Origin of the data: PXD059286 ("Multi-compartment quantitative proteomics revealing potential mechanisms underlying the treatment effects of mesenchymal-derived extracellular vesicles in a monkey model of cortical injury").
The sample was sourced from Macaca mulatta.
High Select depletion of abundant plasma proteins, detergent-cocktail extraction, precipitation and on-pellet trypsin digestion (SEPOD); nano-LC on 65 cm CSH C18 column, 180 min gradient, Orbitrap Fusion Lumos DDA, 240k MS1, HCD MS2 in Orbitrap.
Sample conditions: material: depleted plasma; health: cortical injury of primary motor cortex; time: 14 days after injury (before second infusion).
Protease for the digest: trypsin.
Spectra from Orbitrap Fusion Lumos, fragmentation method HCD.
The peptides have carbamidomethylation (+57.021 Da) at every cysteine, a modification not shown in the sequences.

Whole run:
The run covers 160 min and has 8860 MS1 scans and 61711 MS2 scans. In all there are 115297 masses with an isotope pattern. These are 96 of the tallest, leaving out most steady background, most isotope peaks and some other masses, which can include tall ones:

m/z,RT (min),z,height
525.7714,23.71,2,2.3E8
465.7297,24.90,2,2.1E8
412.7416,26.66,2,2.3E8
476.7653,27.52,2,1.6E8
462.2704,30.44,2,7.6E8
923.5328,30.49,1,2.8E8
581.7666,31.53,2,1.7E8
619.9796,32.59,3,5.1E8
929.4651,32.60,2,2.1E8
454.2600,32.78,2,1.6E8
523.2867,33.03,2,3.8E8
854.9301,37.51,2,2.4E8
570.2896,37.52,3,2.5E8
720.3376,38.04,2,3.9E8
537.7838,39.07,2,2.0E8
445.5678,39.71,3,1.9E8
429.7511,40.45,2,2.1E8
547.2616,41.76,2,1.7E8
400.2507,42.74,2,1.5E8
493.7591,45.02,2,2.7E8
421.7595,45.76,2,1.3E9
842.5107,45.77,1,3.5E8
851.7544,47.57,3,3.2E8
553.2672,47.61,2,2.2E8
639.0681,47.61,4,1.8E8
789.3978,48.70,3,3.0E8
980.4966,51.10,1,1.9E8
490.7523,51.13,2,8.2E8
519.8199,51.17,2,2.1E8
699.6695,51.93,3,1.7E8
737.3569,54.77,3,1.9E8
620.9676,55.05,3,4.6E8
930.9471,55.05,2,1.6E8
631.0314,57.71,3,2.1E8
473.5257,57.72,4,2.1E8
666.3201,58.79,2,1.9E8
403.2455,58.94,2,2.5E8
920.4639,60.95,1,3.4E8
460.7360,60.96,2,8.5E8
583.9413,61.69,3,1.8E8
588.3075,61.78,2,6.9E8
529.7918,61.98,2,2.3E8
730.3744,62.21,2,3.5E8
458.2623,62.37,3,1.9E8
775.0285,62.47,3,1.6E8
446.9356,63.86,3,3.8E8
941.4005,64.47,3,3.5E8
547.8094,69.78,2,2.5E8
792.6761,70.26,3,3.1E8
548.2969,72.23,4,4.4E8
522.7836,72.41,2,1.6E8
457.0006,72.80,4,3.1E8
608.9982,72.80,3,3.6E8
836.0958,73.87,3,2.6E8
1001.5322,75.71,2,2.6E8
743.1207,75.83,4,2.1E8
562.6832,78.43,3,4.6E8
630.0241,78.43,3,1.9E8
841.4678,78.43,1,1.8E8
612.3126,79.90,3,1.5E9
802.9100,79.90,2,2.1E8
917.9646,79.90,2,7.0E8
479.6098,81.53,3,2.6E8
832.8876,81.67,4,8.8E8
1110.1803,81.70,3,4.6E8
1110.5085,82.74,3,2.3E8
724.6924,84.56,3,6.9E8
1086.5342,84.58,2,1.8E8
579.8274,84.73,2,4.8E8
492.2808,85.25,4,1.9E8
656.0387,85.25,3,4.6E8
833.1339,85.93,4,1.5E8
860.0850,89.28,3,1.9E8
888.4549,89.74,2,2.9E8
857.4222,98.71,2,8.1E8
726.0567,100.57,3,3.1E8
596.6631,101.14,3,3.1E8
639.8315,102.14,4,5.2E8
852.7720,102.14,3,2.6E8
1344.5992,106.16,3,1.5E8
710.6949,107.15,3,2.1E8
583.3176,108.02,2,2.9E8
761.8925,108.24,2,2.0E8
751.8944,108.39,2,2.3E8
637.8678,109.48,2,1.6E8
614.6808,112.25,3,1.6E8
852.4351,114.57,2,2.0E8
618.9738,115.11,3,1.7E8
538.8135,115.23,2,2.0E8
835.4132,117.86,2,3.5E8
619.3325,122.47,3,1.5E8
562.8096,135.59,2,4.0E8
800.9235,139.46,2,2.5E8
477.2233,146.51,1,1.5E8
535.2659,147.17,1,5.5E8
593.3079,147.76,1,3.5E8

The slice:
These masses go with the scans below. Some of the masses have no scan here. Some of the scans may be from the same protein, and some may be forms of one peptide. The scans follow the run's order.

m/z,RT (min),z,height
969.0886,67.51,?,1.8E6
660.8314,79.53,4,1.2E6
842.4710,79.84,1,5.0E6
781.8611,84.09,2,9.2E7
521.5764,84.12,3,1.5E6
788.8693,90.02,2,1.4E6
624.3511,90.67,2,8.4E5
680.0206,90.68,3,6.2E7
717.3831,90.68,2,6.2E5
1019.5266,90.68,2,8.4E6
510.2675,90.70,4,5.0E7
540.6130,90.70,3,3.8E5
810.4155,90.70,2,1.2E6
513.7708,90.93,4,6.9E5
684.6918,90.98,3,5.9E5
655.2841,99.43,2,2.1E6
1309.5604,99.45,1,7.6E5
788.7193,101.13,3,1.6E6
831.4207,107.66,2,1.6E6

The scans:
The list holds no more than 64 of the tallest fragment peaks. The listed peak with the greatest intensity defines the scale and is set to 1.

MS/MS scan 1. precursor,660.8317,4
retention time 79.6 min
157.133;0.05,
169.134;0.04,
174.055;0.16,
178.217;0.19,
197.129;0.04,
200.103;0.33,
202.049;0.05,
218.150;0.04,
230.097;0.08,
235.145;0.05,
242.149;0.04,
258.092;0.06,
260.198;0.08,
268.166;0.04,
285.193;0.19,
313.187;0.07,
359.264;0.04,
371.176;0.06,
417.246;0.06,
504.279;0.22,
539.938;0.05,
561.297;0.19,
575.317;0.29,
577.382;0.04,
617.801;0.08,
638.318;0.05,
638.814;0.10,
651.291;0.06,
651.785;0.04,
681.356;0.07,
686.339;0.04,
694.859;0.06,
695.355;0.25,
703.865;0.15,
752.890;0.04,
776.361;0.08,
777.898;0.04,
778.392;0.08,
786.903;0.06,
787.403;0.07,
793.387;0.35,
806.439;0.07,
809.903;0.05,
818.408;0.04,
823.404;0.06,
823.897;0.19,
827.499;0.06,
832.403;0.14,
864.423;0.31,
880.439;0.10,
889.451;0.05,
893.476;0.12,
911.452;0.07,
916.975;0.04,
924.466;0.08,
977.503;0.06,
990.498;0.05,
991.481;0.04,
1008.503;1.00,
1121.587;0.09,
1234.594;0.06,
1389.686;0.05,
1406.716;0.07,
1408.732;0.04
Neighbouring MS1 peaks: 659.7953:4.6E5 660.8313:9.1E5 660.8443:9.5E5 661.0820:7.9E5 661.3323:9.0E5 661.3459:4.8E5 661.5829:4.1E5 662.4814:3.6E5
Sequence: QYQGHLAVTTHGLPCLAW[+31.9898]ASAQAK
Est. probability: 0.40
Runners-up: none of these, probability 0.60
Annotation: y2 218.150, y4 417.246, y5 504.279, y6 575.317, y7 793.387, y8 864.423, y9 977.503, y11 1234.594, y11^2+ 617.801, b13 1406.716, b13^2+ 703.865, b15^2+ 832.403, b17^2+ 924.466, y7-17 776.361, b8-17 880.439, b12-18^2+ 638.318, b12-17^2+ 638.814, b13-17 1389.686, b13-18^2+ 694.859, b13-17^2+ 695.355, b15-18^2+ 823.404, b15-17^2+ 823.897, internal-AQ 200.103, internal-PC-28 230.097, internal-PC 258.092, internal-GLP 268.166, internal-LPC 371.176

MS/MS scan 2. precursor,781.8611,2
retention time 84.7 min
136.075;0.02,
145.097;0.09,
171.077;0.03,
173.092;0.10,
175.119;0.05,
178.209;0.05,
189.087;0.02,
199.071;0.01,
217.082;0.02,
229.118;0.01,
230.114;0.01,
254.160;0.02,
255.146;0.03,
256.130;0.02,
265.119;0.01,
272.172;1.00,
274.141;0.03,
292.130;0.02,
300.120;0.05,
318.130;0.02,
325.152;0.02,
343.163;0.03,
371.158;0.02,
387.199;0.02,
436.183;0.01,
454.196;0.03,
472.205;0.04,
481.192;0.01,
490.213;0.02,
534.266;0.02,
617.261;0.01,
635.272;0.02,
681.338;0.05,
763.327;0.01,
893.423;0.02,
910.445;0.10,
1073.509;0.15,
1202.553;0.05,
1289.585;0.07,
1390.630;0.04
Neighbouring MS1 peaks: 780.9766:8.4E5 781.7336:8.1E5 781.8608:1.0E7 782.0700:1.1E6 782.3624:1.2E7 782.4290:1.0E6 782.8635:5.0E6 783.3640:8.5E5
Sequence: TATSEYQTFFDPR
Est. probability: 0.99
Annotation: y1 175.119, y2 272.172, y3 387.199, y4 534.266, y5 681.338, y7 910.445, y8 1073.509, y9 1202.553, y10 1289.585, y11 1390.630, b2 173.092, b3 274.141, b5 490.213, y2-18 254.160, y2-17 255.146, y7-17 893.423, b3-18 256.130, b4-18 343.163, b5-18 472.205, b6-18 635.272, b7-18 763.327, a2 145.097, internal-TS-18 171.077, internal-TS 189.087, internal-SE-18 199.071, internal-SE 217.082, internal-QT 230.114, internal-YQ 292.130, internal-TSE-18 300.120, internal-TSE 318.130, internal-TSEY 481.192, Imm-Y 136.075

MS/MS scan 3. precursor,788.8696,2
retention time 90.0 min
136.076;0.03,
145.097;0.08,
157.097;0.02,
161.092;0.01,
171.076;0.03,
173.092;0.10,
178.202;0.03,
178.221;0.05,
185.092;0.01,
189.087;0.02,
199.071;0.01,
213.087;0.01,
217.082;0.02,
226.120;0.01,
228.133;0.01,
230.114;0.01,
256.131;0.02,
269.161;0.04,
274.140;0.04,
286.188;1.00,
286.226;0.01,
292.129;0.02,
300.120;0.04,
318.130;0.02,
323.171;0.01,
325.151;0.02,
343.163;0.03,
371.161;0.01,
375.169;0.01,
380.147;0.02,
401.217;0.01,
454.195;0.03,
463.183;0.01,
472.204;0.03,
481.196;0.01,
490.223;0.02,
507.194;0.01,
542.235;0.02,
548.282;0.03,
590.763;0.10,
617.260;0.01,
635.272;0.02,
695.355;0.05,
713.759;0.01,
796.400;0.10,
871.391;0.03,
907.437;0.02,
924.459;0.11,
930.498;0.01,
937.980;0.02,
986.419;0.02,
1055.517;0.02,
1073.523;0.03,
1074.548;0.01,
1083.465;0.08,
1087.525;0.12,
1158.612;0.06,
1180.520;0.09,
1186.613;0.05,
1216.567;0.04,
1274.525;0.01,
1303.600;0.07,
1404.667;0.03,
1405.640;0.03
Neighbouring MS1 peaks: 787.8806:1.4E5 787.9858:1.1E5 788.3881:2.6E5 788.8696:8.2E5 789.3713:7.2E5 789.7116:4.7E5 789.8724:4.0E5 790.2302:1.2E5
Relative to scan 2, the neutral mass is about 14.02 Da heavier. The peaks in common include scan 2's b2, b3 and b5. Moved by the same mass: scan 2's y2 to 286.188, y3 to 401.217, y4 to 548.282, y5 to 695.355, y7 to 924.459.
Sequence: TATSEYQTFFDPR[+14.0157]
Est. probability: 0.90
Annotation: y2 286.188, y3 401.217, y4 548.282, y5 695.355, y6 796.400, y7 924.459, y8 1087.525, y9 1216.567, y10 1303.600, y11 1404.667, b2 173.092, b3 274.140, b5 490.223, y2-17 269.161, y7-17 907.437, b3-18 256.131, b4-18 343.163, b5-18 472.204, b6-18 635.272, b11-17 1274.525, a2 145.097, internal-TS-28 161.092, internal-TS-18 171.076, internal-DP-28 185.092, internal-TS 189.087, internal-SE-18 199.071, internal-DP 213.087, internal-SE 217.082, internal-QT 230.114, internal-YQ 292.129, internal-TSE-18 300.120, internal-TSE 318.130, internal-SEY 380.147, internal-TSEY 481.196, Imm-Y 136.076

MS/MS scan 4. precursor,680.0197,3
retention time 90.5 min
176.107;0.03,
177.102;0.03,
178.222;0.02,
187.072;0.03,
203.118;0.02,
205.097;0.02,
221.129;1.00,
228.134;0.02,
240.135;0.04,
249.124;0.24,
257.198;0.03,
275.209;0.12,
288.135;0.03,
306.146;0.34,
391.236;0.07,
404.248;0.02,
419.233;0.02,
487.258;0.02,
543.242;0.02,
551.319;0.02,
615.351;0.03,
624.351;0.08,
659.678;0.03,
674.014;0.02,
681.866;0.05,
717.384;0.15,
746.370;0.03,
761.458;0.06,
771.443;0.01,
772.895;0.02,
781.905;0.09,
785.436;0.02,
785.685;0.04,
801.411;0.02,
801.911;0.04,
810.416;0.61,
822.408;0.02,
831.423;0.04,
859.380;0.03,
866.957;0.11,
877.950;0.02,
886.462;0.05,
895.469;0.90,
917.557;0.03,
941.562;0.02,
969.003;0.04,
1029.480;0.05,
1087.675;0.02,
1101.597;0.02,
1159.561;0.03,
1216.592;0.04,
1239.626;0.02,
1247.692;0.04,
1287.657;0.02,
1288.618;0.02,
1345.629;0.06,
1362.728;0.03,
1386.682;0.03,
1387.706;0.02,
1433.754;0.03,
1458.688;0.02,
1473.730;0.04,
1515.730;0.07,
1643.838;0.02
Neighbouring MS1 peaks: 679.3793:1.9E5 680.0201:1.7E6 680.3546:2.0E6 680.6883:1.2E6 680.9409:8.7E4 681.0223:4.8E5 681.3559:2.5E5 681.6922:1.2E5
Sequence: TFGLGEADCGLRPLFEKK
Est. probability: 0.99
Annotation: y2 275.209, y3 404.248, y4 551.319, y6 761.458, y7 917.557, y9 1087.675, y10 1247.692, y10^2+ 624.351, y11 1362.728, y11^2+ 681.866, y12 1433.754, y12^2+ 717.384, y13^2+ 781.905, y14^2+ 810.416, y15^2+ 866.957, y16^2+ 895.469, y17^2+ 969.003, b2 249.124, b3 306.146, b4 419.233, y2-18 257.198, y10-18^2+ 615.351, y13-18^2+ 772.895, y14-18^2+ 801.411, y16-18^2+ 886.462, b3-18 288.135, a2 221.129, a4 391.236, p-18^3+ 674.014, internal-FG-28 177.102, internal-GE 187.072, internal-FG 205.097, internal-GLG 228.134, internal-PLFE 487.258, y14-18^2+ iso1 801.911

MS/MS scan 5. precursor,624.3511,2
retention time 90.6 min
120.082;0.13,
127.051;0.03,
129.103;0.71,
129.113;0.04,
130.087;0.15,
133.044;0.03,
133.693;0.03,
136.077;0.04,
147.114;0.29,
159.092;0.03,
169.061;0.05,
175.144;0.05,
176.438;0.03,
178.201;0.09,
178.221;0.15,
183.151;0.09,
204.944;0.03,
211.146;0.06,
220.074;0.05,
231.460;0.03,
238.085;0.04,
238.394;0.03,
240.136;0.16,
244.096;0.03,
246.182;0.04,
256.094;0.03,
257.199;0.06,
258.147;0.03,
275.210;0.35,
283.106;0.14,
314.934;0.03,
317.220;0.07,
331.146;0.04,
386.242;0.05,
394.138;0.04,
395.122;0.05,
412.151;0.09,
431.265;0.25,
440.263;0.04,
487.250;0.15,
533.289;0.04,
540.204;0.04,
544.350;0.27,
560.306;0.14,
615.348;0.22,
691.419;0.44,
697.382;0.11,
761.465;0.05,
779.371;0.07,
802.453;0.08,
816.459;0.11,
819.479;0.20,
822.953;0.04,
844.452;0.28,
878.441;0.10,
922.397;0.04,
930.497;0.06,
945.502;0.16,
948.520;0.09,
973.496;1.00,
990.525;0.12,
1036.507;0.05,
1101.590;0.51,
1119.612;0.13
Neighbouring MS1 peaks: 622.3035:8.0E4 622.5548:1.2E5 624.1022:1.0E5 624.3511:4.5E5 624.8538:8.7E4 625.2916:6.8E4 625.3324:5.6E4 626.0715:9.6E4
Sequence: CGLRPLFEKK
Est. probability: 0.99
Annotation: y1 147.114, y2 275.210, y6 761.465, b3 331.146, b4 487.250, b6 697.382, b7 844.452, b8 973.496, b9 1101.590, y1-18 129.103, y1-17 130.087, y2-18 257.199, y3-18 386.242, a1 133.044, a7 816.459, a8 945.502, p-18^2+ 615.348, internal-PL-28 183.151, internal-PL 211.146, internal-EK-18 240.136, internal-EK 258.147, Imm-F 120.082, Imm-R 129.113

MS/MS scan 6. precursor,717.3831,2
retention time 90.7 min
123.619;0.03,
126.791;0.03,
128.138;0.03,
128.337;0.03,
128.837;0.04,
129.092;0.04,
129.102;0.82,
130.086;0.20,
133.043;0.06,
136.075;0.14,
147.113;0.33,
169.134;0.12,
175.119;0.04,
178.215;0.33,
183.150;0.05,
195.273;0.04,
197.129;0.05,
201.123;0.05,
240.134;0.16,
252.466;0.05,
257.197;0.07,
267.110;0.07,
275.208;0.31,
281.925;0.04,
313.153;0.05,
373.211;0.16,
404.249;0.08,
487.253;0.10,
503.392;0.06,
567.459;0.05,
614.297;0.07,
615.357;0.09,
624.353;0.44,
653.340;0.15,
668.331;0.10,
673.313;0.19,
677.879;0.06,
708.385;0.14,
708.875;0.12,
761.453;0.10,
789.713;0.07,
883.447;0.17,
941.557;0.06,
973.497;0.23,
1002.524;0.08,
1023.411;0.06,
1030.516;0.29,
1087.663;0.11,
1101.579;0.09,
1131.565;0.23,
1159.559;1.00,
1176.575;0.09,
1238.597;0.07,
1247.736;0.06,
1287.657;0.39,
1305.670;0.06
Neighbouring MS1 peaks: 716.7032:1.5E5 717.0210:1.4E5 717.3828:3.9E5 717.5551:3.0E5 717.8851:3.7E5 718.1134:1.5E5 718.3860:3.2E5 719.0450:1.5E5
Relative to scan 5, this peptide measures about 186.06 Da heavier. The two peak together, so the shorter may have broken off the longer in the ion source. Shared peaks include scan 5's y1, y2 and y6. Moved by the same mass: that scan's b4 to 673.313 (b6 here), b6 to 883.447 (b8 here), b7 to 1030.516 (b9 here), b8 to 1159.559 (b10 here), b9 to 1287.657 (b11 here).
Sequence: ADCGLRPLFEKK
Est. probability: 0.99
Annotation: y1 147.113, y2 275.208, y3 404.249, y6 761.453, y9 1087.663, y10^2+ 624.353, b6 673.313, b8 883.447, b9 1030.516, b10 1159.559, b11 1287.657, y1-18 129.102, y1-17 130.086, y2-18 257.197, y10-18^2+ 615.357, a9 1002.524, a10 1131.565, p-18^2+ 708.385, p-17^2+ 708.875, internal-PLFE 487.253, Imm-C(cam) 133.043

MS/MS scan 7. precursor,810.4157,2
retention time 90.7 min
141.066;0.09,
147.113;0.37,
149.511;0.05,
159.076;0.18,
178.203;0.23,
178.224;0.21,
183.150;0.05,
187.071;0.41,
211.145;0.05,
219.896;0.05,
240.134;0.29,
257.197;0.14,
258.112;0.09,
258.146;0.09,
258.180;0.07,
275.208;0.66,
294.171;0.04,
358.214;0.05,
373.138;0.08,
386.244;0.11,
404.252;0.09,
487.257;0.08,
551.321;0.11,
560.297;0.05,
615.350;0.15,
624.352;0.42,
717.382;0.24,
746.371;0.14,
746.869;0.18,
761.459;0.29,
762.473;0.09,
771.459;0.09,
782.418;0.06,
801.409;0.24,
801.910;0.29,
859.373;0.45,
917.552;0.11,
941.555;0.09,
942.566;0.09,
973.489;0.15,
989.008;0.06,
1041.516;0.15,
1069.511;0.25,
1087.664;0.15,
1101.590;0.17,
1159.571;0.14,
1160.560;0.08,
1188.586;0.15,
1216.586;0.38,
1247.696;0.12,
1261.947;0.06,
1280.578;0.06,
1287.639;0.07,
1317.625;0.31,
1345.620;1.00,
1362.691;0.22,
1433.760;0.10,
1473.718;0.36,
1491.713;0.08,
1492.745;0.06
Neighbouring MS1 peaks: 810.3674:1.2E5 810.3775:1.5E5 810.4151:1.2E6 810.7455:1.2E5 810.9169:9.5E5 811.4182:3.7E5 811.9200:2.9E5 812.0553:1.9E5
Relative to scan 6, this peptide measures about 186.07 Da heavier. The two peak together, so the shorter may have broken off the longer in the ion source. Recurring here: that scan's y1, y2, y3, y6, y9 and y10^2+. Shifted by that mass: that scan's b6 to 859.373 (b8 here), b8 to 1069.511 (b10 here), b9 to 1216.586 (b11 here), b10 to 1345.620 (b12 here), b11 to 1473.718 (b13 here).
Sequence: GEADCGLRPLFEKK
Est. probability: 0.99
Annotation: y1 147.113, y2 275.208, y3 404.252, y4 551.321, y6 761.459, y7 917.552, y9 1087.664, y10 1247.696, y10^2+ 624.352, y12 1433.760, y12^2+ 717.382, b2 187.071, b3 258.112, b4 373.138, b8 859.373, b10 1069.511, b11 1216.586, b12 1345.620, b13 1473.718, y2-18 257.197, y2-17 258.180, y3-18 386.244, y10-18^2+ 615.350, a2 159.076, a10 1041.516, a11 1188.586, a12 1317.625, p-18^2+ 801.409, p-17^2+ 801.910, internal-PL-28 183.150, internal-PL 211.145, internal-EK-18 240.134, internal-EK 258.146, internal-PLF 358.214, internal-PLFE 487.257

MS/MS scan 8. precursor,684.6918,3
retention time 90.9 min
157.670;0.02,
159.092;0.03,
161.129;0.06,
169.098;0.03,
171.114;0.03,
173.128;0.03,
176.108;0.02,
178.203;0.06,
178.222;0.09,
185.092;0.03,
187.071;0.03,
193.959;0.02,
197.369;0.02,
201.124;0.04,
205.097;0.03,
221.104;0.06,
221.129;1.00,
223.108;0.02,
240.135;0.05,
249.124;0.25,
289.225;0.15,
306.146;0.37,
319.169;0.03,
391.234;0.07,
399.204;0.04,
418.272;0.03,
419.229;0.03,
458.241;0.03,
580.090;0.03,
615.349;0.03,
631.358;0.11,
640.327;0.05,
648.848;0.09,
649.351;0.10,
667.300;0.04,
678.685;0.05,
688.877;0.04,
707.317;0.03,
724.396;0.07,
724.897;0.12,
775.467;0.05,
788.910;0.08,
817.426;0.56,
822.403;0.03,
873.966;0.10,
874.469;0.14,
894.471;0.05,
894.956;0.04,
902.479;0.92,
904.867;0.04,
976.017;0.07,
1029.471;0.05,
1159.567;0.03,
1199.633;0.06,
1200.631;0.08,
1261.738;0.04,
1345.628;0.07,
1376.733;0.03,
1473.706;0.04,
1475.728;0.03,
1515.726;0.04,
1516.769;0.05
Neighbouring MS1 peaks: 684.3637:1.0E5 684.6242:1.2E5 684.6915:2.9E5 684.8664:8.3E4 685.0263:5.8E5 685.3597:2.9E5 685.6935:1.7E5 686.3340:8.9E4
Relative to scan 4, this peptide measures about 14.02 Da heavier. Recurring here: scan 4's b2, b3 and b4. Moved by the same mass, divided by the ion's charge: scan 4's y2 to 289.225, y3 to 418.272, y6 to 775.467, y10^2+ to 631.358, y11 to 1376.733.
Sequence: TFGLGEADCGLRPLFEKK[+14.0157]
Est. probability: 0.60
Runners-up: TFGLGEADCGLRPLFEK[+14.0157]K, probability 0.25
The peaks do not settle the modification site.
Annotation (top candidate): y1 161.129, y2 289.225, y3 418.272, y6 775.467, y10^2+ 631.358, y11 1376.733, y11^2+ 688.877, y12^2+ 724.396, y13^2+ 788.910, y14^2+ 817.426, y15^2+ 873.966, y16^2+ 902.479, y17^2+ 976.017, b2 249.124, b3 306.146, b4 419.229, y3-17^2+ 201.124, b5-18 458.241, a2 221.129, a4 391.234, p-18^3+ 678.685, internal-GL 171.114, internal-GE 187.071, internal-FG 205.097, internal-PLFEK 615.349, y12^2+ iso1 724.897, y15^2+ iso1 874.469

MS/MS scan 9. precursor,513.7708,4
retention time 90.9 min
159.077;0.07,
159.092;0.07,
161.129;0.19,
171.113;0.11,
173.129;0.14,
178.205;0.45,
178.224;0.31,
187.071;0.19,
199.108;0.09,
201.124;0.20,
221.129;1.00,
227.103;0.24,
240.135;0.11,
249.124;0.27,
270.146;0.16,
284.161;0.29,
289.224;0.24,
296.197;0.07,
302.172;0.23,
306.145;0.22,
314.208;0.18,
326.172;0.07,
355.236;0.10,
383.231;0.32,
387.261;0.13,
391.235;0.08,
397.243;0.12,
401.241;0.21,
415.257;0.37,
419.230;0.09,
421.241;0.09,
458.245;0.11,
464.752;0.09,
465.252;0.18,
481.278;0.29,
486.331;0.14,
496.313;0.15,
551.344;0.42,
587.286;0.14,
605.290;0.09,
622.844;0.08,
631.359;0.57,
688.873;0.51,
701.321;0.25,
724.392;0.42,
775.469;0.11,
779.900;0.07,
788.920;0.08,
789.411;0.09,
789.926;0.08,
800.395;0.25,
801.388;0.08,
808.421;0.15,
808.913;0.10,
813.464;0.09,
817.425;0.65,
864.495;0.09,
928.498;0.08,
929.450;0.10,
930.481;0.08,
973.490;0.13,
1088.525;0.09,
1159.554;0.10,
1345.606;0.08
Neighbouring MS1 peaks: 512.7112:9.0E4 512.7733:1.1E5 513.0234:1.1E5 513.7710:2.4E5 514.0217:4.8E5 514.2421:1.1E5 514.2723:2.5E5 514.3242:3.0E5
Compared with scan 4, the neutral mass is about 14.02 Da heavier. Recurring here: that scan's b2, b3 and b4. Shifted by that mass, divided by the ion's charge: that scan's y2 to 289.224, y6 to 775.469, y10^2+ to 631.359, y11^2+ to 688.873, y12^2+ to 724.392.
Sequence: TFGLGEADCGLRPLFEK[+14.0157]K
Est. probability: 0.50
Runners-up: TFGLGEADCGLRPLFEKK[+14.0157], probability 0.35; none of these, probability 0.15
The peaks do not settle the modification site.
Annotation (top candidate): y2 289.224, y6 775.469, y9^2+ 551.344, y10^2+ 631.359, y10^3+ 421.241, y11^2+ 688.873, y12^2+ 724.392, y13^2+ 788.920, y14^2+ 817.425, b2 249.124, b3 306.145, b4 419.230, b6 605.290, y3-17 401.241, y3-17^2+ 201.124, y10-17^2+ 622.844, y13-18^2+ 779.900, y14-18^2+ 808.421, b5-18 458.245, b6-18 587.286, a2 221.129, a4 391.235, internal-GE-28 159.077, internal-GL 171.113, internal-GE 187.071

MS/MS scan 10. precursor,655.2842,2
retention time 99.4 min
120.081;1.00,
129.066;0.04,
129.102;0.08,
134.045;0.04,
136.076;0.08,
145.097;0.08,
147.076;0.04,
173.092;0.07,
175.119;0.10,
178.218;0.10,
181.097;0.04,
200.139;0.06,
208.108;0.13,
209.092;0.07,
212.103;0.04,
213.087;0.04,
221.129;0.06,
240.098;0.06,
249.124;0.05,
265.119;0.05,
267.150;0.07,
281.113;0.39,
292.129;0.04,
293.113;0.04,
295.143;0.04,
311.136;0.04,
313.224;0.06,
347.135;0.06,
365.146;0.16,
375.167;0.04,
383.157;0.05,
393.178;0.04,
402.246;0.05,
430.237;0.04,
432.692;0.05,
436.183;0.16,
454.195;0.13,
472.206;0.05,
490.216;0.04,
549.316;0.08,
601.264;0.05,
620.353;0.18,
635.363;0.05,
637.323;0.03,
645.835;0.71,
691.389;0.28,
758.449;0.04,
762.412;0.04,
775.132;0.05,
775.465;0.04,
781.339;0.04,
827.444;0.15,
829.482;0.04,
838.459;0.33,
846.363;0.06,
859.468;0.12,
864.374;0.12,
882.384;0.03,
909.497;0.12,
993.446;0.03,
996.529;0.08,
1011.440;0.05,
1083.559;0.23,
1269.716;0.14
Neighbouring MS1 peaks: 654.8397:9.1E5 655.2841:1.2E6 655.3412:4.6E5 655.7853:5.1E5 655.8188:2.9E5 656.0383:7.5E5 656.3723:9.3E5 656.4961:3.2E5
Relative to scan 2, this peptide measures about 253.15 Da lighter. The peaks in common include that scan's b2 and b5. Moved by the same mass: that scan's y3 to 134.045 (y1 here), y4 to 281.113 (y2 here).
Sequence: TATSEYQTFFD
Est. probability: 0.99
Annotation: y1 134.045, y2 281.113, b2 173.092, b5 490.216, b7 781.339, b8 882.384, b5-18 472.206, b8-18 864.374, b9-18 1011.440, a2 145.097, internal-YQT-18 375.167, internal-YQT 393.178, Imm-F 120.081, Imm-Y 136.076

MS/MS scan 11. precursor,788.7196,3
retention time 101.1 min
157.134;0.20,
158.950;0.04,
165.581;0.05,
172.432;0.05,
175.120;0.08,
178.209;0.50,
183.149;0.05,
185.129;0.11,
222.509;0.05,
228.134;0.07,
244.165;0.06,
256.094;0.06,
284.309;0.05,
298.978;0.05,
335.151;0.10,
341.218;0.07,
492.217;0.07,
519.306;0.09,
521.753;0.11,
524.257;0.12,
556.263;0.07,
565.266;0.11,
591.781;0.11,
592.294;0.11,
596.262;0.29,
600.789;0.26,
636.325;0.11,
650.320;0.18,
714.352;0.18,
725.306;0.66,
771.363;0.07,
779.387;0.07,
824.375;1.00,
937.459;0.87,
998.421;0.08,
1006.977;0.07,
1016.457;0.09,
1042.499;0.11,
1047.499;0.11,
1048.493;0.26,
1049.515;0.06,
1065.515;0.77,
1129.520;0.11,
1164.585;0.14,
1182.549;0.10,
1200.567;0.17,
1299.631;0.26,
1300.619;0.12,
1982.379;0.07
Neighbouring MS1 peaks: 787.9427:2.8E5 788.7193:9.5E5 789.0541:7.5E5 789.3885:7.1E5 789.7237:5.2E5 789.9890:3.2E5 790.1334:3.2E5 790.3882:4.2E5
Sequence: ALSKHQDFDSAVQLVENFCR
Est. probability: 0.99
Annotation: y1 175.120, y2 335.151, y4 596.262, y5 725.306, y6 824.375, y7 937.459, y8 1065.515, y9 1164.585, b2 185.129, b9 1042.499, b9^2+ 521.753, b10 1129.520, b10^2+ 565.266, b11 1200.567, b11^2+ 600.789, b12 1299.631, b12^2+ 650.320, b13^2+ 714.352, y8-18 1047.499, y8-17 1048.493, y8-18^2+ 524.257, b5-18 519.306, b10-18^2+ 556.263, b11-18 1182.549, b11-18^2+ 591.781, a2 157.134, a3 244.165, internal-VQ 228.134, internal-VQL 341.218

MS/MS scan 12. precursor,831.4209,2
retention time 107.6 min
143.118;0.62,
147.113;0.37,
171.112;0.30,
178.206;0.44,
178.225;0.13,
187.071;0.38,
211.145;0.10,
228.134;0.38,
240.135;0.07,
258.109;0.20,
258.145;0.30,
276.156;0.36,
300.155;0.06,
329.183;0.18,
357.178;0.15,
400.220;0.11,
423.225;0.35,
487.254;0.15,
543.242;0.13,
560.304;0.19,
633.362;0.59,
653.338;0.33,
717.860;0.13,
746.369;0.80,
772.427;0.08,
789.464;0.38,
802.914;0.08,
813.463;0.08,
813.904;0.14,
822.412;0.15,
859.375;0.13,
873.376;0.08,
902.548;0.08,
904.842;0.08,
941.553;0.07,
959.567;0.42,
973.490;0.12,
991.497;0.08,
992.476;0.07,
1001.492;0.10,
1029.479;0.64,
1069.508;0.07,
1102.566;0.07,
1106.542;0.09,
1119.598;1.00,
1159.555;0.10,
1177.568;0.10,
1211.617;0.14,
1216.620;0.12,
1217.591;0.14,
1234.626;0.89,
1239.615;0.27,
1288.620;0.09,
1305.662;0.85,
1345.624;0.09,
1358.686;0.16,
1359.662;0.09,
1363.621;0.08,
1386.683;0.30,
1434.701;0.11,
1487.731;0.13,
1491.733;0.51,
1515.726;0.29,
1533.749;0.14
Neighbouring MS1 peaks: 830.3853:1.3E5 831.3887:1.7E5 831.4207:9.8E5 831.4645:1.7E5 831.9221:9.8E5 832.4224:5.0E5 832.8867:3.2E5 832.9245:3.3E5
Sequence: GLGEADCGLRPLFEK
Est. probability: 0.99
Annotation: y1 147.113, y2 276.156, y3 423.225, y5 633.362, y6 789.464, y7 902.548, y8 959.567, y9 1119.598, y9^2+ 560.304, y10 1234.626, y11 1305.662, y11^2+ 653.338, y12 1434.701, y12^2+ 717.860, y13 1491.733, y13^2+ 746.369, y14^2+ 802.914, b2 171.112, b3 228.134, b4 357.178, b6 543.242, b9 873.376, b10 1029.479, b12 1239.615, b13 1386.683, b14 1515.726, y2-18 258.145, y6-17 772.427, y8-18 941.553, y9-17 1102.566, y10-18 1216.620, y10-17 1217.591, a2 143.118, a4 329.183, a12 1211.617, a13 1358.686, a14 1487.731, p-18^2+ 822.412, internal-GE 187.071, internal-PL 211.145, internal-GEA 258.109, internal-LGE 300.155, internal-PLFE 487.254

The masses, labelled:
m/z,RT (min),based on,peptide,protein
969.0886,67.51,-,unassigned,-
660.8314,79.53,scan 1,QYQGHLAVTTHGLPCLAW[+31.9898]ASAQAK (only a guess),"Prothrombin (G7NDG8), if the peptide is right"
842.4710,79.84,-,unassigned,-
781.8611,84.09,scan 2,TATSEYQTFFDPR,Prothrombin (G7NDG8)
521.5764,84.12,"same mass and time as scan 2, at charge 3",TATSEYQTFFDPR,Prothrombin (G7NDG8)
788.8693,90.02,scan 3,TATSEYQTFFDPR[+14.0157],Prothrombin (G7NDG8)
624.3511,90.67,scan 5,CGLRPLFEKK,Prothrombin (G7NDG8)
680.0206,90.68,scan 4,TFGLGEADCGLRPLFEKK,Prothrombin (G7NDG8)
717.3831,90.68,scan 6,ADCGLRPLFEKK,Prothrombin (G7NDG8)
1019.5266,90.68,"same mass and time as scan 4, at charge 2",TFGLGEADCGLRPLFEKK,Prothrombin (G7NDG8)
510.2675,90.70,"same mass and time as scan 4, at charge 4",TFGLGEADCGLRPLFEKK,Prothrombin (G7NDG8)
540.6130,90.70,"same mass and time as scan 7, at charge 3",GEADCGLRPLFEKK,Prothrombin (G7NDG8)
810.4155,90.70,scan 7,GEADCGLRPLFEKK,Prothrombin (G7NDG8)
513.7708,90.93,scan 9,TFGLGEADCGLRPLFEK[+14.0157]K (site uncertain),Prothrombin (G7NDG8)
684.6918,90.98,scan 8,TFGLGEADCGLRPLFEKK[+14.0157] (site uncertain),Prothrombin (G7NDG8)
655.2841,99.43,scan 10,TATSEYQTFFD,Prothrombin (G7NDG8)
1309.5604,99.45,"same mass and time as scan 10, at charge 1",TATSEYQTFFD,Prothrombin (G7NDG8)
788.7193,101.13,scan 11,ALSKHQDFDSAVQLVENFCR,Prothrombin (G7NDG8)
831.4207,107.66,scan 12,GLGEADCGLRPLFEK,Prothrombin (G7NDG8)

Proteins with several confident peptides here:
- Scans 2, 3, 4, 5, 6, 7, 8, 9, 10, 11 and 12: 8 peptides of Prothrombin (EGK_06305, G7NDG8). These scans cover residues 242-261 and 313-343 of its 620 residues. Scan 1 may belong here too.